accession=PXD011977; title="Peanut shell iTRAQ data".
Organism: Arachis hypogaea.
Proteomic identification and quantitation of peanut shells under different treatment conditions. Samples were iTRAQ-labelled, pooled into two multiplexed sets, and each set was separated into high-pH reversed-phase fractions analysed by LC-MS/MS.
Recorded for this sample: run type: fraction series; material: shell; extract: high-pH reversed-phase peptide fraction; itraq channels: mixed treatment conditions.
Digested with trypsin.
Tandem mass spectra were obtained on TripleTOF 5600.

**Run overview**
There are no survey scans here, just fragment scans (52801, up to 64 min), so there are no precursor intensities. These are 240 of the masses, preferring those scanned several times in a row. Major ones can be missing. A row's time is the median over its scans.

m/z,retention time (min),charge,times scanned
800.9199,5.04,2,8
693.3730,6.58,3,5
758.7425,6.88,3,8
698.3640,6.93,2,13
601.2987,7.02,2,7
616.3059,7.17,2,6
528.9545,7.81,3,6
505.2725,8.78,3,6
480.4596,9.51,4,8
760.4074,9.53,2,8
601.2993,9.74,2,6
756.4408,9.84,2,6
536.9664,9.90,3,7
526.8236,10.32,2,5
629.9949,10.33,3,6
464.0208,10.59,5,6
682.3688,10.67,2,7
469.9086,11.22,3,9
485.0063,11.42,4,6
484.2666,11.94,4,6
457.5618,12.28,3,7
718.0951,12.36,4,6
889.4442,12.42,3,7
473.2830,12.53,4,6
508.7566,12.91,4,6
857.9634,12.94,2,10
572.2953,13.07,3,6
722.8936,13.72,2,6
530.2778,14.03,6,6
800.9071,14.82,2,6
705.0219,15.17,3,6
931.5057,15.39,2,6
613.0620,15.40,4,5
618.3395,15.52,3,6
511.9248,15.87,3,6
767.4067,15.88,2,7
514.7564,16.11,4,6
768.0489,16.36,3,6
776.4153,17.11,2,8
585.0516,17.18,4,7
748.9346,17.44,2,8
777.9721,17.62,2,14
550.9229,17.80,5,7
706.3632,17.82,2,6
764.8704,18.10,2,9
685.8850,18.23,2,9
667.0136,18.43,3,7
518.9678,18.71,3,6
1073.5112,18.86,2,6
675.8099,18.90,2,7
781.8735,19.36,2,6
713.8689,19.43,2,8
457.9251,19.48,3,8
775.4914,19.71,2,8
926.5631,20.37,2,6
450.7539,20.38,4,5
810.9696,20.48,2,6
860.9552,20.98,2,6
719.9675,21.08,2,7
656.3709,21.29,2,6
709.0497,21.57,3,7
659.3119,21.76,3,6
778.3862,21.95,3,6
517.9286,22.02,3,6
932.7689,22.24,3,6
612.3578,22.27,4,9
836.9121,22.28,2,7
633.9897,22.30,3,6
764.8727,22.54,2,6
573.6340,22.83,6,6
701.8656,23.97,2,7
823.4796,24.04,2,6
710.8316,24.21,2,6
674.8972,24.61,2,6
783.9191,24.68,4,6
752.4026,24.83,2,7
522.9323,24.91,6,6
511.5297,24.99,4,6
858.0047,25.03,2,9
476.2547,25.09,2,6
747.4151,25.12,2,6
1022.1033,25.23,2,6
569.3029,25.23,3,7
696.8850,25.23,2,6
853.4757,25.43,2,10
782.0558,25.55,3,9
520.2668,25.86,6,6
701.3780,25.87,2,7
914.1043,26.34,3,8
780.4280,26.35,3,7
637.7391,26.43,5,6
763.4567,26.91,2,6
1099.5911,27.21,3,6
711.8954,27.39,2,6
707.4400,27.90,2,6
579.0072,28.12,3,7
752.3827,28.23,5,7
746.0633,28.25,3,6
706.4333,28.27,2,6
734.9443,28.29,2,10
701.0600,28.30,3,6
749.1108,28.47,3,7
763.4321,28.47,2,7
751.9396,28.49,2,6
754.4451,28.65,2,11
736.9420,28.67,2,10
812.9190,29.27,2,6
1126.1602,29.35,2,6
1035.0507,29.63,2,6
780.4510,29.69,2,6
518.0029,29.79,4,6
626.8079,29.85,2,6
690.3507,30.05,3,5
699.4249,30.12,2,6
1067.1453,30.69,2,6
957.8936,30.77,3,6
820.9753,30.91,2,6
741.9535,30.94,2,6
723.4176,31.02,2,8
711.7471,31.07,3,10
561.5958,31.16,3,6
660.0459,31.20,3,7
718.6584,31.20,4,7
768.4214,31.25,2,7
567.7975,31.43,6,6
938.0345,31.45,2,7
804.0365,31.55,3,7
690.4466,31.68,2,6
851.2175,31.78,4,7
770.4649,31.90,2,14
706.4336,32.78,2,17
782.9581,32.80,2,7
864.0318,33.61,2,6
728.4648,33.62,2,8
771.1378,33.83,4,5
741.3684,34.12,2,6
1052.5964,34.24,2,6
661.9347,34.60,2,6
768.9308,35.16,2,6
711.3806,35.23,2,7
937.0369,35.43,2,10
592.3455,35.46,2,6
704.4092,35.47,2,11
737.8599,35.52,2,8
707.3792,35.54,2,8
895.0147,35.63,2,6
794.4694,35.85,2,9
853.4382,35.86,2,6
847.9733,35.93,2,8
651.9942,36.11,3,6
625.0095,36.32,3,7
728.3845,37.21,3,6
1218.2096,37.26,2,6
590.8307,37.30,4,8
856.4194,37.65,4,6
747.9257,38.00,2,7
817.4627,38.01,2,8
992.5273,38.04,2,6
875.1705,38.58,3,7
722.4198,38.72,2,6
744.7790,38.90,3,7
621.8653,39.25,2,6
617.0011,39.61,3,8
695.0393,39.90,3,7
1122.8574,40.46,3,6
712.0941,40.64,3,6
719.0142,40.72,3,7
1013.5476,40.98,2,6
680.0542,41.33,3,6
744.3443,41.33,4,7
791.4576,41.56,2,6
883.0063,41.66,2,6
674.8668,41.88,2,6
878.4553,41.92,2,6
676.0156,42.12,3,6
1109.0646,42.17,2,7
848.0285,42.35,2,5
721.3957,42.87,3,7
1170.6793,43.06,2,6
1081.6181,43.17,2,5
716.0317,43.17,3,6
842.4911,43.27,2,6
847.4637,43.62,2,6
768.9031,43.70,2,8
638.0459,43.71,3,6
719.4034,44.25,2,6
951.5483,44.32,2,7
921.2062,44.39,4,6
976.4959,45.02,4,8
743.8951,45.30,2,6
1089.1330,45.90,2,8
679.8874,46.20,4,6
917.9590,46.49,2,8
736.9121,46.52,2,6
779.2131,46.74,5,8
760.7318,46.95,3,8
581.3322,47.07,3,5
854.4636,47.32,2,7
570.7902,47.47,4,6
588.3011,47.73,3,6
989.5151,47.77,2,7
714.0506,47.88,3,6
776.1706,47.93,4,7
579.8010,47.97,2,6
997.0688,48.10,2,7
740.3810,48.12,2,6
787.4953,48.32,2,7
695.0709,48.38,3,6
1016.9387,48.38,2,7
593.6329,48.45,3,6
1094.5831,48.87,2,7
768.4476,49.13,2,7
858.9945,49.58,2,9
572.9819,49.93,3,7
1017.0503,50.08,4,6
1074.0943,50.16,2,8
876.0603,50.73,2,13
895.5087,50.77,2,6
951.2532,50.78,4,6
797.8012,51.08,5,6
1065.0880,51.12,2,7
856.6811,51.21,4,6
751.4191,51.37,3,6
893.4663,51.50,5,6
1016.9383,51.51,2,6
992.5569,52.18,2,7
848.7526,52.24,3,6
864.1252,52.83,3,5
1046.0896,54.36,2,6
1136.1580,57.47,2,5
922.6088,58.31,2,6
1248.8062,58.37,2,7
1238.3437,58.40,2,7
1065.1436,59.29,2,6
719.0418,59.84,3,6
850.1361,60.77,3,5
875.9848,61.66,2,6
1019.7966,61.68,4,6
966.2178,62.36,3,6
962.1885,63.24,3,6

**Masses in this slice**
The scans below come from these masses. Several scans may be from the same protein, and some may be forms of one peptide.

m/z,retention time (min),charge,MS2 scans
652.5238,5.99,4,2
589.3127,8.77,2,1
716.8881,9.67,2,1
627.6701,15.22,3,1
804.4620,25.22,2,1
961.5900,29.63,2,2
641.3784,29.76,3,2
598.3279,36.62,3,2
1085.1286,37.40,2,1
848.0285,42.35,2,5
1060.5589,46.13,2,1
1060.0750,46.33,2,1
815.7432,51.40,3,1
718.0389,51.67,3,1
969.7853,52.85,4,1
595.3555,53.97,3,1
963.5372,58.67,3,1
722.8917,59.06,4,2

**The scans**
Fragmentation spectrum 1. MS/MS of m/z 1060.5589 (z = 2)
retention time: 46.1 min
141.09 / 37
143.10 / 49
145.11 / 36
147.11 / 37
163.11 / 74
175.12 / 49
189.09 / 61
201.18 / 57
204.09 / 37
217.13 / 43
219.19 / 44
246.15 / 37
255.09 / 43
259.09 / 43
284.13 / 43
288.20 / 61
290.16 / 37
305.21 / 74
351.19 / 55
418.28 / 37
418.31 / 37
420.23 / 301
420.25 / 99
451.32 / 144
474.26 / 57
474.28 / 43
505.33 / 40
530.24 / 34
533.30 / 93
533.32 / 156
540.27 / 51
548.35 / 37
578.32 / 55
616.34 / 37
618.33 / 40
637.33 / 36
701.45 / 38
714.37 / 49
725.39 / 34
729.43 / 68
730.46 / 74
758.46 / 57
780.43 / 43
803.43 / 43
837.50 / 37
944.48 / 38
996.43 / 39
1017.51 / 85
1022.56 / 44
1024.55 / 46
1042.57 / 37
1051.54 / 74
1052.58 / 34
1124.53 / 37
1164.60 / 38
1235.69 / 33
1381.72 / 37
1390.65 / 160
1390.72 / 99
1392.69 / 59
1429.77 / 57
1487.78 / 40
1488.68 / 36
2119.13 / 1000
Assignment: [iTRAQ8plex]-DLPVPEFGSLQAWEAR with an M+1 precursor
Confidence: 0.85
From: HTH TFE/IIEalpha-type domain-containing protein (Ahy_B03g065543, A0A445A226)
Ions assigned: 1390.65: y_12+ | 533.32: b_2+ | 420.25: b_1+ | 1017.51: y_9+ | 305.21: whole tag | 1051.54: prec-NH3++ | 729.43: b_4+ | 175.12: y_1+ | 505.33: a_2+ | 1487.78: b_11+ | 701.45: a_4+ | 246.15: y_2+

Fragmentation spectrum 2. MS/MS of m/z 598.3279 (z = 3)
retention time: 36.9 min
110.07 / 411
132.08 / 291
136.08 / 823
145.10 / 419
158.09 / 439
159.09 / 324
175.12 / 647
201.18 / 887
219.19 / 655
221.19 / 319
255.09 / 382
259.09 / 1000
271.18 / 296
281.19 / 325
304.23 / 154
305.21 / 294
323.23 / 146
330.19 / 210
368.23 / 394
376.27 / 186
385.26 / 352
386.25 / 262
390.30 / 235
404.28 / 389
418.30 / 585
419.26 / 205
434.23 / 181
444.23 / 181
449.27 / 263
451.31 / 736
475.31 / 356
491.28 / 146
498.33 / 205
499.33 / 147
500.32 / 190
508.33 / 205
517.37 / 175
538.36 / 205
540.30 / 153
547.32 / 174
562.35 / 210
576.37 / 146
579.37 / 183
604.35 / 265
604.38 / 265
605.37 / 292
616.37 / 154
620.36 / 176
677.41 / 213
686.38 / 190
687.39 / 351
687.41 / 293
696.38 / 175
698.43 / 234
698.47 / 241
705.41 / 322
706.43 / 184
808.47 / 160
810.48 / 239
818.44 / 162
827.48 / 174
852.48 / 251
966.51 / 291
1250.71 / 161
Assignment: [iTRAQ8plex]-LGETFNETVIPLR
Confidence: 0.98
From: Splicing factor 3B subunit (Ahy_A09g041801, A0A445BDU9)
Ions assigned: 418.30: b_1+ | 158.09: y_1-NH3+ | 368.23: y_3-NH3+ | 385.26: y_3+ | 687.39: b_4-H2O+ | 705.41: b_4+ | 271.18: y_2-NH3+ | 305.21: whole tag | 966.51: b_6+ | 852.48: b_5+ | 698.47: y_6+ | 810.48: y_7-NH3+ | 390.30: a_1+ | 677.41: a_4+ | 827.48: y_7+ | 576.37: a_3+

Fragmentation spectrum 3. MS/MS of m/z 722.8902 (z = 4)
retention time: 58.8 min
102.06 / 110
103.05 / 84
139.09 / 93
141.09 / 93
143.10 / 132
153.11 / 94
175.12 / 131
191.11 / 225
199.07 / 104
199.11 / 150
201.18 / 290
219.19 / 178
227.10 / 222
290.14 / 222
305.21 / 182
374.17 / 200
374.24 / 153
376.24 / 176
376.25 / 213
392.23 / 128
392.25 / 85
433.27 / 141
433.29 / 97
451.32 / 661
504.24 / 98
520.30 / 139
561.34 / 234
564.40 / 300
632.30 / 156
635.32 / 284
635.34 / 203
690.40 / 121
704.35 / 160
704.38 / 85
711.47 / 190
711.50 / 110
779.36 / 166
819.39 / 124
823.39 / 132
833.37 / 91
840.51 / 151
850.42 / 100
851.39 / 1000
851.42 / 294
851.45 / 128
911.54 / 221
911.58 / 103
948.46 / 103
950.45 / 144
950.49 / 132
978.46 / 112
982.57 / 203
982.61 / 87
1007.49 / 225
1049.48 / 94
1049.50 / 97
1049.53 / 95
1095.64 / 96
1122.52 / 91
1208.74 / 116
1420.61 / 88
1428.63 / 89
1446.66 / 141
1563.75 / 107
Assignment: [iTRAQ8plex]-SQDSEVGDGTTTVVLLAAEFLK[iTRAQ8plex]
Confidence: 0.99
From: 3-hydroxy-3-methylglutaryl coenzyme A reductase (Ahy_A07g031576, A0A445C4E1)
Ions assigned: 851.39: b_5+ | 451.32: y_1+ | 564.40: y_2+ | 635.32: b_3+ | 1007.49: b_7+ | 911.54: y_5+ | 982.57: y_6+ | 711.47: y_3+ | 305.21: whole tag | 704.35: b_4-H2O+ | 840.51: y_4+ | 520.30: b_2+ | 950.49: b_6+ | 1208.74: y_8+ | 102.06: imm. E | 1563.75: b_13-H2O+ | 833.37: b_5-H2O+ | 1122.52: b_8+ | 392.25: b_1+

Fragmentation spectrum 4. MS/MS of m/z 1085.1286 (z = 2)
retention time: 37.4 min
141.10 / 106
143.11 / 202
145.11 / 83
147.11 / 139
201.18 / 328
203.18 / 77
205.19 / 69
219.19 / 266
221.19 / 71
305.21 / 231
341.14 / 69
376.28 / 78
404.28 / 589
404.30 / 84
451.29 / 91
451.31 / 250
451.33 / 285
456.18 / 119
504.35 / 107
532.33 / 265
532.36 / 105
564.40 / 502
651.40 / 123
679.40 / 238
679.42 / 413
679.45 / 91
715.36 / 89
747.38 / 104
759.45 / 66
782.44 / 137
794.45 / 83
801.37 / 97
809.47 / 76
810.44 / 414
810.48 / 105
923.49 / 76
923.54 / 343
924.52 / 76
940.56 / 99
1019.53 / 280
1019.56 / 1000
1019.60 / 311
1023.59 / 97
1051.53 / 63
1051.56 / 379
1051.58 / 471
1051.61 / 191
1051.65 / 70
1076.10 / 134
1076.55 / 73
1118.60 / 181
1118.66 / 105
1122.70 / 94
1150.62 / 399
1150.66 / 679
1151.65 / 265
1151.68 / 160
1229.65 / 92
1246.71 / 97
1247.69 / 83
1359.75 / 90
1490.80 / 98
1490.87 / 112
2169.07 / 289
Assignment: [iTRAQ8plex]-VQFMLQVPQDDIK[iTRAQ8plex]
Confidence: 0.99
From: Outer envelope pore protein 37, chloroplastic (Ahy_A01g000592, A0A445EKL3)
Ions assigned: 1019.56: y_6+ | 1150.66: b_7+ | 404.28: b_1+ | 564.40: y_2+ | 1051.58: b_6+ | 810.44: b_4+ | 679.42: b_3+ | 923.54: b_5+ | 532.33: b_2+ | 451.31: y_1+ | 305.21: whole tag | 782.44: a_4+ | 1076.10: prec-H2O++ | 651.40: a_3+ | 504.35: a_2+ | 1490.80: b_10+ | 1246.71: y_8+ | 1023.59: a_6+ | 1229.65: y_8-NH3+ | 1359.75: y_9+ | 794.45: y_4+ | 1247.69: b_8+ | 376.28: a_1+

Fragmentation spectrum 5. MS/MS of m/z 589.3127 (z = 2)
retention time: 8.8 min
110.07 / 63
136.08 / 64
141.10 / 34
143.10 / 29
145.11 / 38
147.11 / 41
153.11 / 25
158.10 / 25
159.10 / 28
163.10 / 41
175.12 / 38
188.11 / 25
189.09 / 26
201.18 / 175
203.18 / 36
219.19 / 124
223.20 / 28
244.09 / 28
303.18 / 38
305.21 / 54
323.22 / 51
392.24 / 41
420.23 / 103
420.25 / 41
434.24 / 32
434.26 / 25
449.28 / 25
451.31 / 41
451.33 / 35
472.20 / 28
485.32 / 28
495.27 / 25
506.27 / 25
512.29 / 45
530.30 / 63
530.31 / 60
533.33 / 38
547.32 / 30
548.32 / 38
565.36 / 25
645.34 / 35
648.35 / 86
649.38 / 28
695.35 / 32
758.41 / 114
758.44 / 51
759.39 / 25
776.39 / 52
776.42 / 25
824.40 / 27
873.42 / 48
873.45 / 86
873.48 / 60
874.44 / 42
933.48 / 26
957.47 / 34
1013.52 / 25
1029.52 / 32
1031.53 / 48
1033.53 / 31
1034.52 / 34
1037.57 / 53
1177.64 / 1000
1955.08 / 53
Assignment: [iTRAQ8plex]-DLDQVAGR
Confidence: 0.75
From: 40S ribosomal protein (Ahy_A04g017556, A0A445DBF3), if the peptide is right
Ions assigned: 1177.64: prec+ | 758.41: y_7+ | 420.23: b_1+ | 648.35: b_3+ | 530.30: y_5+ | 305.21: whole tag | 392.24: a_1+ | 533.33: b_2+ | 175.12: y_1+ | 303.18: y_3+ | 645.34: y_6+ | 759.39: b_4-NH3+ | 776.42: b_4+

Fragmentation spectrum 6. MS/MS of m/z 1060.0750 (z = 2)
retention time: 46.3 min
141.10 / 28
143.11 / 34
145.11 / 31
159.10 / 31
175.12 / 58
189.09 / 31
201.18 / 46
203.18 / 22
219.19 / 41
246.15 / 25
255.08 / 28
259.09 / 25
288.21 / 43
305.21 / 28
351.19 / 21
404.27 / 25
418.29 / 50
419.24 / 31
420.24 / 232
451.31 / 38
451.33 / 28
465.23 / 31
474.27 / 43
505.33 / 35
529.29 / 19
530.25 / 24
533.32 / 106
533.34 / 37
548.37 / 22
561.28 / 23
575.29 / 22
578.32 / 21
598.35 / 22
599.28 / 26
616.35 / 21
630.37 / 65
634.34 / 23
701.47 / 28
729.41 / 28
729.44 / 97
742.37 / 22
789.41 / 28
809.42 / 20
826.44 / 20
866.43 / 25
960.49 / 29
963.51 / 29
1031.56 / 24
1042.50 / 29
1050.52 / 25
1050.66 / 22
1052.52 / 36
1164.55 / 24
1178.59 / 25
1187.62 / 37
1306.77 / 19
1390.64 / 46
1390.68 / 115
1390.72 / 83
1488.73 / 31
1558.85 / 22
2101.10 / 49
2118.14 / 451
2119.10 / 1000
Assignment: [iTRAQ8plex]-DLPVPEFGSLQAWEAR
Confidence: 0.90
From: HTH TFE/IIEalpha-type domain-containing protein (Ahy_B03g065543, A0A445A226)
Ions assigned: 2119.10: prec+ | 420.24: b_1+ | 1390.68: y_12+ | 533.32: b_2+ | 729.44: b_4+ | 630.37: b_3+ | 175.12: y_1+ | 505.33: a_2+ | 960.49: y_8+ | 561.28: y_4+ | 1558.85: b_12+ | 742.37: y_6-H2O+

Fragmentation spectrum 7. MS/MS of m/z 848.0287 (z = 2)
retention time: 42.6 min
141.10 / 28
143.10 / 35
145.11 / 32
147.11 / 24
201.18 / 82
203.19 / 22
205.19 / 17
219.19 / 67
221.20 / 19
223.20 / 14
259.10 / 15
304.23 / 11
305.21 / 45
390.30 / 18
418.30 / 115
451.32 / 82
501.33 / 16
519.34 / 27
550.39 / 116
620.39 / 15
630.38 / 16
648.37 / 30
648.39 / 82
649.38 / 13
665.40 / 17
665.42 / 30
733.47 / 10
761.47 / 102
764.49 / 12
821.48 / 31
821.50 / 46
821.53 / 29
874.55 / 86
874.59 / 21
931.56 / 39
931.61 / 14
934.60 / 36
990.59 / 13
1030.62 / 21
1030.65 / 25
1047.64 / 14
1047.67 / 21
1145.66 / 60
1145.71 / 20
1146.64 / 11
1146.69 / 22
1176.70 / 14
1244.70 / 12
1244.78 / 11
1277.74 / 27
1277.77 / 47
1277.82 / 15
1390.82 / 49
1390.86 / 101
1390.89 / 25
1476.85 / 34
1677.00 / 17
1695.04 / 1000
Assignment: [iTRAQ8plex]-LTELLGVDVK[iTRAQ8plex]
Confidence: 0.99
From: Phosphoglycerate kinase (Ahy_B08g090732, A0A444Y0J8)
Ions assigned: 1695.04: prec+ | 550.39: y_2+ | 418.30: b_1+ | 761.47: b_4+ | 874.55: b_5+ | 648.39: b_3+ | 451.32: y_1+ | 1145.66: b_8+ | 1277.77: y_9+ | 821.50: y_5+ | 305.21: whole tag | 931.56: b_6+ | 934.60: y_6+ | 665.42: y_3+ | 519.34: b_2+ | 1030.65: b_7+ | 1047.67: y_7+ | 390.30: a_1+ | 630.38: b_3-H2O+ | 501.33: b_2-H2O+ | 620.39: a_3+ | 1176.70: y_8+ | 764.49: y_4+

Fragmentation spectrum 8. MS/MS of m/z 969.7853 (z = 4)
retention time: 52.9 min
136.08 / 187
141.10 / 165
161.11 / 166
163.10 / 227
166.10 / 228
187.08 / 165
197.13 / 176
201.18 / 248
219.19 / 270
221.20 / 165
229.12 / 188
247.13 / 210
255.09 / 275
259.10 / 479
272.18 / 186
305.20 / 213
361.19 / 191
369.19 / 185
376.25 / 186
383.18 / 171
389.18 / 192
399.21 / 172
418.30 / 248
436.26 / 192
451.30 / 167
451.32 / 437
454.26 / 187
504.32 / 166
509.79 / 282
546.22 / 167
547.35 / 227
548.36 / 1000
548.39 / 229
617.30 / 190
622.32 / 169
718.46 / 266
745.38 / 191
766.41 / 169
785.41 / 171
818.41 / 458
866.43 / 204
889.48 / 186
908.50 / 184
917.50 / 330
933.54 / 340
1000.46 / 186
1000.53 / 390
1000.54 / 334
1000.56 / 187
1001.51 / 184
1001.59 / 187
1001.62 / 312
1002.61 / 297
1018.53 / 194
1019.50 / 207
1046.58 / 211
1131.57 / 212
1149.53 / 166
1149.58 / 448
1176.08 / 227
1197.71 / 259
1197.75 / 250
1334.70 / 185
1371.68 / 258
Assignment: [iTRAQ8plex]-AQQGEVTMLANLADPGYALELSTPVPSVGLPK[iTRAQ8plex] with an M+1 precursor
Confidence: 0.65
Not ruled out: [iTRAQ8plex]-AQQGEVTMLAN[Deamidated]LADPGYALELSTPVPSVGLPK[iTRAQ8plex] [0.20]
Either deamidation, or the instrument picked a heavier isotope.
From: Outer envelope pore protein 37, chloroplastic (Ahy_A01g000592, A0A445EKL3)
Ions assigned (first sequence): 548.36: y_2+ | 1149.58: b_8+ | 451.32: y_1+ | 1000.54: b_7-H2O+ | 917.50: b_6+ | 1001.62: y_7+ | 718.46: y_4+ | 1197.75: y_9+ | 1131.57: b_8-H2O+ | 1018.53: b_7+ | 389.18: int PGYA | 454.26: int PSVGL | 136.08: imm. Y | 376.25: b_1+ | 1001.51: b_7-NH3+

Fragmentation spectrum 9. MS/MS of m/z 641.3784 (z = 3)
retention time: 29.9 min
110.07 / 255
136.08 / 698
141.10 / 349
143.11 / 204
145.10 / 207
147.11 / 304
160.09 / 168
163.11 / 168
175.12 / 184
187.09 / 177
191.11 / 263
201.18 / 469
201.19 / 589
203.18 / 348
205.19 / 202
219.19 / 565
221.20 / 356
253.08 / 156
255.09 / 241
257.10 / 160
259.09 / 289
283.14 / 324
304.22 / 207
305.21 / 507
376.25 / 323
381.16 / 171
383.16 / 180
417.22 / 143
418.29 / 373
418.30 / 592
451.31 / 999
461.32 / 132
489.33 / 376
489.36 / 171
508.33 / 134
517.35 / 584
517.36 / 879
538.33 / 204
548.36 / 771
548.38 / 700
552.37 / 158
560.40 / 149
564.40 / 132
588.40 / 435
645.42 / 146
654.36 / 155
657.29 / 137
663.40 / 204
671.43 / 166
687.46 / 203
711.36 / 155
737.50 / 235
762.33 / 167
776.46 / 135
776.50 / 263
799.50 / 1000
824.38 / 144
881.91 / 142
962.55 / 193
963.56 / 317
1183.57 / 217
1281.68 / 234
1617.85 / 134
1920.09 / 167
Assignment: [iTRAQ8plex]-IVPGQYLAIDPK[iTRAQ8plex]
Confidence: 0.99
From: Splicing factor 3B subunit (Ahy_A09g041801, A0A445BDU9)
Ions assigned: 799.50: b_5+ | 451.31: y_1+ | 517.36: b_2+ | 548.38: y_2+ | 136.08: imm. Y | 418.30: b_1+ | 305.21: whole tag | 283.14: int PGQ | 663.40: y_3+ | 962.55: b_6+ | 671.43: b_4+

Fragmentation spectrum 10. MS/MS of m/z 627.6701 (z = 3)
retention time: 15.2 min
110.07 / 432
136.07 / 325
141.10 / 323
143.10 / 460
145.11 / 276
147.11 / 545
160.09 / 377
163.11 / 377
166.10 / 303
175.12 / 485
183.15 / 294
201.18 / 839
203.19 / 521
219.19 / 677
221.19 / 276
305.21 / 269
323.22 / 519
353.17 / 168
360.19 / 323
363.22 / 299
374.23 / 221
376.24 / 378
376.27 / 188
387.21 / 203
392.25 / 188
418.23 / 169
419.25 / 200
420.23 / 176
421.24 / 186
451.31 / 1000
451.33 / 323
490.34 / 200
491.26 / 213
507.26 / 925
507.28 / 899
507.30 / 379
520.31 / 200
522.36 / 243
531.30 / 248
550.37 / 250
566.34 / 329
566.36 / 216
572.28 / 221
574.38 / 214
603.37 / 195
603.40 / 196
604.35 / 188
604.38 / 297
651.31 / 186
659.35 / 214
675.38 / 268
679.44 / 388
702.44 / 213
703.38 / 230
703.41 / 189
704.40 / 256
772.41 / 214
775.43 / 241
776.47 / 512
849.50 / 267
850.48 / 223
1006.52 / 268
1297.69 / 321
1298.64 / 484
Assignment: [iTRAQ8plex]-SDPVSSEVPLDK[iTRAQ8plex]
Confidence: 0.70
From: L-ascorbate peroxidase (Ahy_A08g040890, A0A445C0Z0), if the peptide is right
Ions assigned: 451.31: y_1+ | 507.28: b_2+ | 776.47: y_4+ | 679.44: y_3+ | 566.34: y_2+ | 1297.69: b_10-H2O+ | 305.21: whole tag | 772.41: b_5-H2O+ | 392.25: b_1+

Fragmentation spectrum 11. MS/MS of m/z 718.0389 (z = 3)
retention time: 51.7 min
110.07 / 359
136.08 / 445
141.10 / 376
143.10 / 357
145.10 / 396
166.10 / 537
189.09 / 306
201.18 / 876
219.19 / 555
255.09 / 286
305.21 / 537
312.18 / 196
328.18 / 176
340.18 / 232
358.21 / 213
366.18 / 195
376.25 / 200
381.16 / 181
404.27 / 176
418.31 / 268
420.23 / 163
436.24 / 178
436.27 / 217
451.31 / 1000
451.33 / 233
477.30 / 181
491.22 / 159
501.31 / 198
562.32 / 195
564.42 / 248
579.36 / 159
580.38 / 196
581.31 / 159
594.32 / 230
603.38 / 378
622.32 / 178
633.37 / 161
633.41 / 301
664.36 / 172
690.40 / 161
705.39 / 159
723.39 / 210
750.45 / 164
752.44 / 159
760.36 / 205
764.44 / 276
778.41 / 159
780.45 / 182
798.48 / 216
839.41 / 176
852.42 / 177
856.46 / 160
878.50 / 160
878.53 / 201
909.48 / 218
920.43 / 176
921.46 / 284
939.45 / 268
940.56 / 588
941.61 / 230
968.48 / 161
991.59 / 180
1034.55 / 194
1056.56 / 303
Assignment: [iTRAQ8plex]-MWTESIMLEFEK[iTRAQ8plex]
Confidence: 0.90
From: Protein ROOT HAIR DEFECTIVE 3 homolog (Ahy_B04g069788, A0A444ZDK8)
Ions assigned: 451.31: y_1+ | 305.21: whole tag | 921.46: b_5-H2O+ | 939.45: b_5+ | 594.32: a_2+ | 723.39: b_3+ | 1034.55: b_6-H2O+ | 436.24: b_1+ | 622.32: b_2+ | 852.42: b_4+ | 856.46: y_4+

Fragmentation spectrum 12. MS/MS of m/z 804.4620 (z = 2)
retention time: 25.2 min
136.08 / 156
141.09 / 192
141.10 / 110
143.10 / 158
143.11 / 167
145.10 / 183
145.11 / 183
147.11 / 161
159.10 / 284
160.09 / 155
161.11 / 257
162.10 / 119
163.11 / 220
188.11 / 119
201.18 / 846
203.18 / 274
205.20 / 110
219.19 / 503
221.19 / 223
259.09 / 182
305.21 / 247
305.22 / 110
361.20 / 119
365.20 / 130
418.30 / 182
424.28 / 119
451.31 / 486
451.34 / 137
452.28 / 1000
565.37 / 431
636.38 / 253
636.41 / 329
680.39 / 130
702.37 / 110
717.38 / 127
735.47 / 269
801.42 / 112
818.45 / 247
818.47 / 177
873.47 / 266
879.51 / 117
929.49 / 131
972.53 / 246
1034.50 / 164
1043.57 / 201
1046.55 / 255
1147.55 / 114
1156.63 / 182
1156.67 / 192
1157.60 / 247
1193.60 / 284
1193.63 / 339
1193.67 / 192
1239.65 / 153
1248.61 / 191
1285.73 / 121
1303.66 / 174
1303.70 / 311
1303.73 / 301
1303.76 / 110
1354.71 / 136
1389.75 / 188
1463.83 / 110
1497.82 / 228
Assignment: [iTRAQ8plex]-FLAVGSYDK[iTRAQ8plex]
Confidence: 0.99
From: Splicing factor 3B subunit (Ahy_A09g041801, A0A445BDU9)
Ions assigned: 452.28: b_1+ | 451.31: y_1+ | 565.37: b_2+ | 636.41: b_3+ | 735.47: b_4+ | 873.47: y_5+ | 1157.60: b_8+ | 972.53: y_6+ | 1043.57: y_7+ | 1156.67: y_8+ | 136.08: imm. Y | 424.28: a_1+ | 879.51: b_6+

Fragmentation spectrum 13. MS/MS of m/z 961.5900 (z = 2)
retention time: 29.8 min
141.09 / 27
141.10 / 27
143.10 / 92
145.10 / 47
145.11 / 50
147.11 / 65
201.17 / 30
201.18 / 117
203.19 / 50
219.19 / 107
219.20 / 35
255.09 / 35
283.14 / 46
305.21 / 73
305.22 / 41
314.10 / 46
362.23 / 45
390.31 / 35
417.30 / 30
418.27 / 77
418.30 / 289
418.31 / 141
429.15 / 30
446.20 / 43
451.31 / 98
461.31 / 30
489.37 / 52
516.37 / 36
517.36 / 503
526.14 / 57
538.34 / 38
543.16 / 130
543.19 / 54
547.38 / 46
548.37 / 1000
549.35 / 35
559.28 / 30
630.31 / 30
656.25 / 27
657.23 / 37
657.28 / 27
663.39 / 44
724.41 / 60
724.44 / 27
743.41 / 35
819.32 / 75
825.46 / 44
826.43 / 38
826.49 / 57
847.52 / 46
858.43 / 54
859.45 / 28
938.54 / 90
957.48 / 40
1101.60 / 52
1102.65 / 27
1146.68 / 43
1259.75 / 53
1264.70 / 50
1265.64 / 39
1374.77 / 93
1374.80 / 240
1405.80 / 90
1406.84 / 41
The same neutral mass as scan 9, in a different charge state and at about the same time. The peaks in common include scan 9's b_1+, b_2+, y_1+ and y_2+.
Assignment: [iTRAQ8plex]-IVPGQYLAIDPK[iTRAQ8plex]
Confidence: 0.99
From: Splicing factor 3B subunit (Ahy_A09g041801, A0A445BDU9)
Ions assigned: 548.37: y_2+ | 517.36: b_2+ | 418.30: b_1+ | 1374.80: b_10+ | 451.31: y_1+ | 1405.80: y_10+ | 1259.75: b_9+ | 489.37: a_2+ | 283.14: int PGQ | 847.52: y_5+ | 663.39: y_3+ | 446.20: int PGQY | 1146.68: b_8+ | 390.31: a_1+ | 559.28: int PGQYL

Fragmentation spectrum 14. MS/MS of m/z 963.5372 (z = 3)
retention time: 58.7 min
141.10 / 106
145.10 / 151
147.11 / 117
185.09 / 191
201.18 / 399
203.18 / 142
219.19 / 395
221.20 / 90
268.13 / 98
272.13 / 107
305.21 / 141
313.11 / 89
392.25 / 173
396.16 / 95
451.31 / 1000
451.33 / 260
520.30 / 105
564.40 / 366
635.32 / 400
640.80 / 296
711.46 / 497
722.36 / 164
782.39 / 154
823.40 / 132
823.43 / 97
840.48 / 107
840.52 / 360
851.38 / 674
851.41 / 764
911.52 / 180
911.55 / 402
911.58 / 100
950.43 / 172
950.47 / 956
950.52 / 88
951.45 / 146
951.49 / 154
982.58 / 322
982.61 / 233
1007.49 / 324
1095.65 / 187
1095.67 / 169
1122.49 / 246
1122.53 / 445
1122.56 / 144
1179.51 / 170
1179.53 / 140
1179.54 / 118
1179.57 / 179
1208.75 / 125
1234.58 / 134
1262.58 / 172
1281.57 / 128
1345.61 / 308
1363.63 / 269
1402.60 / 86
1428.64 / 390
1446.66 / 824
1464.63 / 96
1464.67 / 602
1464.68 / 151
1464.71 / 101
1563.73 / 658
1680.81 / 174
The same neutral mass as scan 3, in a different charge state and at about the same time. Shared peaks include that scan's b_8+, y_1+, y_2+, y_3+, y_4+, y_5+, y_6+ and y_8+.
Assignment: [iTRAQ8plex]-SQDSEVGDGTTTVVLLAAEFLK[iTRAQ8plex]
Confidence: 0.99
From: 3-hydroxy-3-methylglutaryl coenzyme A reductase (Ahy_A07g031576, A0A445C4E1)
Ions assigned: 451.31: y_1+ | 950.47: b_6+ | 851.41: b_5+ | 1563.73: b_13-H2O+ | 711.46: y_3+ | 1122.53: b_8+ | 911.55: y_5+ | 635.32: b_3+ | 564.40: y_2+ | 840.52: y_4+ | 1007.49: b_7+ | 982.58: y_6+ | 1363.63: b_11-H2O+ | 1680.81: b_14+ | 392.25: b_1+ | 1262.58: b_10-H2O+ | 1095.67: y_7+ | 722.36: b_4+ | 1464.68: b_12-H2O+ | 305.21: whole tag | 1208.75: y_8+ | 1179.54: b_9+ | 272.13: int VGD | 520.30: b_2+

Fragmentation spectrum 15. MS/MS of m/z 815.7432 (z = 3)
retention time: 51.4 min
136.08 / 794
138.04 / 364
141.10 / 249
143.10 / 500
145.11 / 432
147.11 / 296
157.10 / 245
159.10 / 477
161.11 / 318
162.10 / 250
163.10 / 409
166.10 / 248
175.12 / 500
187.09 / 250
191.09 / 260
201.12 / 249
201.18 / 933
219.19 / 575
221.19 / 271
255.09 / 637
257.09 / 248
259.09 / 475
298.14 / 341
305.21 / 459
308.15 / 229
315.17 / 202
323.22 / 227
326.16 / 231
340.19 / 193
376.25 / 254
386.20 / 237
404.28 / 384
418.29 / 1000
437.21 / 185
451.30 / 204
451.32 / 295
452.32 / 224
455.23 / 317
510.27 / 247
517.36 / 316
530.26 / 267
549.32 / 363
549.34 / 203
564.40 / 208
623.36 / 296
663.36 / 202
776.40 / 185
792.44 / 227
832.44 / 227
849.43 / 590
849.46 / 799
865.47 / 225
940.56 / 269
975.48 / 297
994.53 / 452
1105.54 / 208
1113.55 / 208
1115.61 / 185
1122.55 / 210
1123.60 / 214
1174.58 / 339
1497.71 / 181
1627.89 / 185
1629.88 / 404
Assignment: [iTRAQ8plex]-LMNEGPPMFQEEILYATR with an M+2 precursor
Confidence: 0.98
From: L-ascorbate peroxidase (Ahy_A08g040890, A0A445C0Z0)
Ions assigned: 418.29: b_1+ | 136.08: imm. Y | 849.43: b_5+ | 175.12: y_1+ | 994.53: y_8+ | 1174.58: b_8+ | 623.36: y_5+ | 510.27: y_4+ | 865.47: y_7+ | 1122.55: y_9+ | 1105.54: y_9-NH3+ | 549.34: b_2+ | 1497.71: y_12+

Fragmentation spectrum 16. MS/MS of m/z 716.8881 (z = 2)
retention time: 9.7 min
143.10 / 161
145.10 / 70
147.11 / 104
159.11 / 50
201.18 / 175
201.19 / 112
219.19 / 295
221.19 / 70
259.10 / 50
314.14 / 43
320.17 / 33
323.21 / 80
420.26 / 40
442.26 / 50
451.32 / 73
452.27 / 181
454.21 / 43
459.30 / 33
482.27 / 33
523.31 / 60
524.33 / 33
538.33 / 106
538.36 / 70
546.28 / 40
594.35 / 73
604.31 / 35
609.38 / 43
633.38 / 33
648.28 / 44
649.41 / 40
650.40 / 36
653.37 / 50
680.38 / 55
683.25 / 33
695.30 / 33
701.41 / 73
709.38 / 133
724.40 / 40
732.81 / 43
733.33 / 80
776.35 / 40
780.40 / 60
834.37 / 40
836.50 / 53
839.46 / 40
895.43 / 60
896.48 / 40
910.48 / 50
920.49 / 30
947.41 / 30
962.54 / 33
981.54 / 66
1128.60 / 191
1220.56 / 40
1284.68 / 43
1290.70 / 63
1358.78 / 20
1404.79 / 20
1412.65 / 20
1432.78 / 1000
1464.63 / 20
Assignment: [iTRAQ8plex]-FAADAN[Deamidated]SK[iTRAQ8plex]
Confidence: 0.80
From: Phosphoglycerate kinase (Ahy_B08g090732, A0A444Y0J8), if the peptide is right
Ions assigned: 1432.78: prec+ | 709.38: b_4+ | 451.32: y_1+ | 594.35: b_3+ | 538.36: y_2+ | 523.31: b_2+ | 895.43: b_6+ | 910.48: y_6+ | 653.37: y_3+ | 839.46: y_5+

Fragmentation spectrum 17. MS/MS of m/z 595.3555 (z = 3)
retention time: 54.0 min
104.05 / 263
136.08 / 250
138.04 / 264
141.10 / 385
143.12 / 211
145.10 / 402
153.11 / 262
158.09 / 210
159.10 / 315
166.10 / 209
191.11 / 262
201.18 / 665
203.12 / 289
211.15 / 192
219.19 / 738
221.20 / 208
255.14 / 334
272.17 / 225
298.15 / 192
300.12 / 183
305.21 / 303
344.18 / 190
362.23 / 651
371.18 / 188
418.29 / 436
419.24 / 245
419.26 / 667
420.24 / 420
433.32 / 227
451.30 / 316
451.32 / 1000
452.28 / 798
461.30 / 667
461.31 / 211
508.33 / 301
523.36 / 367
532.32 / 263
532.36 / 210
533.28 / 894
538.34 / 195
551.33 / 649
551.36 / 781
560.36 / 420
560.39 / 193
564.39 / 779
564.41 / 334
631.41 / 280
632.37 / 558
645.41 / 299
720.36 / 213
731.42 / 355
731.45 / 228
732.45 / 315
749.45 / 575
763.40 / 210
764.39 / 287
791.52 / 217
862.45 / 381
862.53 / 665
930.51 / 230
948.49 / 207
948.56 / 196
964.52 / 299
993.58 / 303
Assignment: [iTRAQ8plex]-FVPTIMNILK[iTRAQ8plex]
Confidence: 0.99
From: Protein ROOT HAIR DEFECTIVE 3 homolog (Ahy_B04g069788, A0A444ZDK8)
Ions assigned: 451.32: y_1+ | 452.28: b_1+ | 551.36: b_2+ | 862.53: b_5+ | 749.45: b_4+ | 523.36: a_2+ | 564.41: y_2+ | 993.58: b_6+ | 305.21: whole tag | 104.05: imm. M | 731.45: b_4-H2O+ | 791.52: y_4+

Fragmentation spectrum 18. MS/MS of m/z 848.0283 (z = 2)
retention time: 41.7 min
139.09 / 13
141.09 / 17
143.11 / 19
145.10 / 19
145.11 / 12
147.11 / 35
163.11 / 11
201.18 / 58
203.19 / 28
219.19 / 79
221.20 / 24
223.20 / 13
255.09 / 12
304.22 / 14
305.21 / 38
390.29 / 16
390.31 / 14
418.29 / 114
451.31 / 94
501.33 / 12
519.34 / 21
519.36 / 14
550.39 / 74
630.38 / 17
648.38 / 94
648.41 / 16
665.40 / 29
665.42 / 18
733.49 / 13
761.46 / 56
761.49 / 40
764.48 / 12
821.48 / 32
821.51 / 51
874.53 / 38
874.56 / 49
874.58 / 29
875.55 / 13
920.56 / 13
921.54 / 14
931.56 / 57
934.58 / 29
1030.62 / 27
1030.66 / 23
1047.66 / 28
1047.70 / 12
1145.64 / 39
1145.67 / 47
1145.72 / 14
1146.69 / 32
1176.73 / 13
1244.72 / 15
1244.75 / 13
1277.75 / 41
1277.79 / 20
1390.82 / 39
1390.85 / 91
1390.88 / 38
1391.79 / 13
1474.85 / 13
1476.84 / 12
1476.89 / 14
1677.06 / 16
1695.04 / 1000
Same precursor as scan 7. Shared peaks include scan 7's y_2+, y_3+, y_4+, y_5+, y_6+, y_7+, y_8+ and y_9+.
Assignment: [iTRAQ8plex]-LTELLGVDVK[iTRAQ8plex]
Confidence: 0.99
From: Phosphoglycerate kinase (Ahy_B08g090732, A0A444Y0J8)
Ions assigned: 1695.04: prec+ | 418.29: b_1+ | 648.38: b_3+ | 451.31: y_1+ | 550.39: y_2+ | 931.56: b_6+ | 761.46: b_4+ | 821.51: y_5+ | 874.56: b_5+ | 1145.67: b_8+ | 1277.75: y_9+ | 305.21: whole tag | 934.58: y_6+ | 1047.66: y_7+ | 1030.66: b_7+ | 519.34: b_2+ | 665.42: y_3+ | 630.38: b_3-H2O+ | 1176.73: y_8+ | 1244.75: b_9+ | 764.48: y_4+ | 501.33: b_2-H2O+

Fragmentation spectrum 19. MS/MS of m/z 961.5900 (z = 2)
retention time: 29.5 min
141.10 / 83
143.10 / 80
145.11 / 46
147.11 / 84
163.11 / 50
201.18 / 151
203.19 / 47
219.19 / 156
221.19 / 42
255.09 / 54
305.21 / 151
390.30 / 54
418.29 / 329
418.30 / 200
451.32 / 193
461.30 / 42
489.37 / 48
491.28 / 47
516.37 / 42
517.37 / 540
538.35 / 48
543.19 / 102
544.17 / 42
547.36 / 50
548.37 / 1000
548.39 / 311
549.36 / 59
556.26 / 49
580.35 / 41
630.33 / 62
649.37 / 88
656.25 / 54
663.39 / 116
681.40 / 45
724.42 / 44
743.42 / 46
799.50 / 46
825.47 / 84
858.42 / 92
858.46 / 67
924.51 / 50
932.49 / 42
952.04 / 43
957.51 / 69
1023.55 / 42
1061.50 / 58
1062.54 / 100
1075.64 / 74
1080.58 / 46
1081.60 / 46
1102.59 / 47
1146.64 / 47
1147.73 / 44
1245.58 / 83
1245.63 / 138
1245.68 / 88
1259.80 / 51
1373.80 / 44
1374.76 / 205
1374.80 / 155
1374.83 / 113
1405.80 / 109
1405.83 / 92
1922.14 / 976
Same precursor as scan 13 and at about the same time. The peaks in common include that scan's b_1+, b_2+, b_10+, y_1+, y_2+, y_3+ and y_10+.
Assignment: [iTRAQ8plex]-IVPGQYLAIDPK[iTRAQ8plex]
Confidence: 0.99
From: Splicing factor 3B subunit (Ahy_A09g041801, A0A445BDU9)
Ions assigned: 548.37: y_2+ | 517.37: b_2+ | 418.30: b_1+ | 451.32: y_1+ | 1374.80: b_10+ | 305.21: whole tag | 663.39: y_3+ | 1405.80: y_10+ | 1075.64: b_7+ | 390.30: a_1+ | 489.37: a_2+ | 799.50: b_5+

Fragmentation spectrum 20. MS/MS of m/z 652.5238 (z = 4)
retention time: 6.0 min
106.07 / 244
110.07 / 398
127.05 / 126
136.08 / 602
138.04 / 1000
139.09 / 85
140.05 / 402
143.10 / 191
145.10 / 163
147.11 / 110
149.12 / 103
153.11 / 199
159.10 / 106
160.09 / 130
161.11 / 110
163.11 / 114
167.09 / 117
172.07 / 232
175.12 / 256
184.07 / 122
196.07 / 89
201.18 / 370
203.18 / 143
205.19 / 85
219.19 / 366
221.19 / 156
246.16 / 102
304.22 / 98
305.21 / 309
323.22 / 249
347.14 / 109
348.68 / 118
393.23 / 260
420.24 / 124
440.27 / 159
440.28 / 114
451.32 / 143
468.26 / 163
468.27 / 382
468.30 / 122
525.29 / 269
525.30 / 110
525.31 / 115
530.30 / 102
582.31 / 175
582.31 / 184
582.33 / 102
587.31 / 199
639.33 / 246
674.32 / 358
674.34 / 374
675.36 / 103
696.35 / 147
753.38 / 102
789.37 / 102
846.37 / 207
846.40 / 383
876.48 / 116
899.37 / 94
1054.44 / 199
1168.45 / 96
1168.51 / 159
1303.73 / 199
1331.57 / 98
Assignment: no confident match

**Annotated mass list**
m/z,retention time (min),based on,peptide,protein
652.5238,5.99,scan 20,not assigned,-
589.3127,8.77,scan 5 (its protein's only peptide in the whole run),[iTRAQ8plex]-DLDQVAGR (uncertain),"40S ribosomal protein (A0A445DBF3), if the peptide is right (rests on one peptide)"
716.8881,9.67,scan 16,[iTRAQ8plex]-FAADAN[Deamidated]SK[iTRAQ8plex] (uncertain),"Phosphoglycerate kinase (A0A444Y0J8), if the peptide is right"
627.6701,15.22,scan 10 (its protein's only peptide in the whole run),[iTRAQ8plex]-SDPVSSEVPLDK[iTRAQ8plex] (uncertain),"L-ascorbate peroxidase (A0A445C0Z0), if the peptide is right (rests on one peptide)"
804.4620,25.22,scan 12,[iTRAQ8plex]-FLAVGSYDK[iTRAQ8plex],Splicing factor 3B subunit (A0A445BDU9)
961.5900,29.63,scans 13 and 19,[iTRAQ8plex]-IVPGQYLAIDPK[iTRAQ8plex],Splicing factor 3B subunit (A0A445BDU9)
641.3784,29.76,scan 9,[iTRAQ8plex]-IVPGQYLAIDPK[iTRAQ8plex],Splicing factor 3B subunit (A0A445BDU9)
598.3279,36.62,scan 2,[iTRAQ8plex]-LGETFNETVIPLR,Splicing factor 3B subunit (A0A445BDU9)
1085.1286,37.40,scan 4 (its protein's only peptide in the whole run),[iTRAQ8plex]-VQFMLQVPQDDIK[iTRAQ8plex],"Outer envelope pore protein 37, chloroplastic (A0A445EKL3) (rests on one peptide)"
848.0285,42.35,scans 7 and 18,[iTRAQ8plex]-LTELLGVDVK[iTRAQ8plex],Phosphoglycerate kinase (A0A444Y0J8)
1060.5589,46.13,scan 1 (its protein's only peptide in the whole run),[iTRAQ8plex]-DLPVPEFGSLQAWEAR with an M+1 precursor,HTH TFE/IIEalpha-type domain-containing protein (A0A445A226) (rests on one peptide)
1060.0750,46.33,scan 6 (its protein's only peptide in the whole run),[iTRAQ8plex]-DLPVPEFGSLQAWEAR,HTH TFE/IIEalpha-type domain-containing protein (A0A445A226) (rests on one peptide)
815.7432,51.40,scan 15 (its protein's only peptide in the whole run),[iTRAQ8plex]-LMNEGPPMFQEEILYATR with an M+2 precursor,L-ascorbate peroxidase (A0A445C0Z0) (rests on one peptide)
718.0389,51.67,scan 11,[iTRAQ8plex]-MWTESIMLEFEK[iTRAQ8plex],Protein ROOT HAIR DEFECTIVE 3 homolog (A0A444ZDK8)
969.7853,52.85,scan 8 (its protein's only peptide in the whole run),[iTRAQ8plex]-AQQGEVTMLANLADPGYALELSTPVPSVGLPK[iTRAQ8plex] with an M+1 precursor (uncertain),"Outer envelope pore protein 37, chloroplastic (A0A445EKL3) (rests on one peptide)"
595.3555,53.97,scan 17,[iTRAQ8plex]-FVPTIMNILK[iTRAQ8plex],Protein ROOT HAIR DEFECTIVE 3 homolog (A0A444ZDK8)
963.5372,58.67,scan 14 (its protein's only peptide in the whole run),[iTRAQ8plex]-SQDSEVGDGTTTVVLLAAEFLK[iTRAQ8plex],3-hydroxy-3-methylglutaryl coenzyme A reductase (A0A445C4E1) (rests on one peptide)
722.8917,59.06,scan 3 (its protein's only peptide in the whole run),[iTRAQ8plex]-SQDSEVGDGTTTVVLLAAEFLK[iTRAQ8plex],3-hydroxy-3-methylglutaryl coenzyme A reductase (A0A445C4E1) (rests on one peptide)

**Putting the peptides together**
- Scans 2, 9, 12, 13 and 19: 3 peptides of Splicing factor 3B subunit (Ahy_A09g041801, A0A445BDU9). These scans cover residues 114-125, 601-609 and 765-777 of its 1214 residues.
- Scans 4 and 8: 2 peptides of Outer envelope pore protein 37, chloroplastic (Ahy_A01g000592, A0A445EKL3). These scans cover residues 126-157 and 345-357 of its 371 residues.
- Scans 11 and 17: 2 peptides of Protein ROOT HAIR DEFECTIVE 3 homolog (Ahy_B04g069788, A0A444ZDK8). These scans cover residues 467-478 and 810-819 of its 894 residues.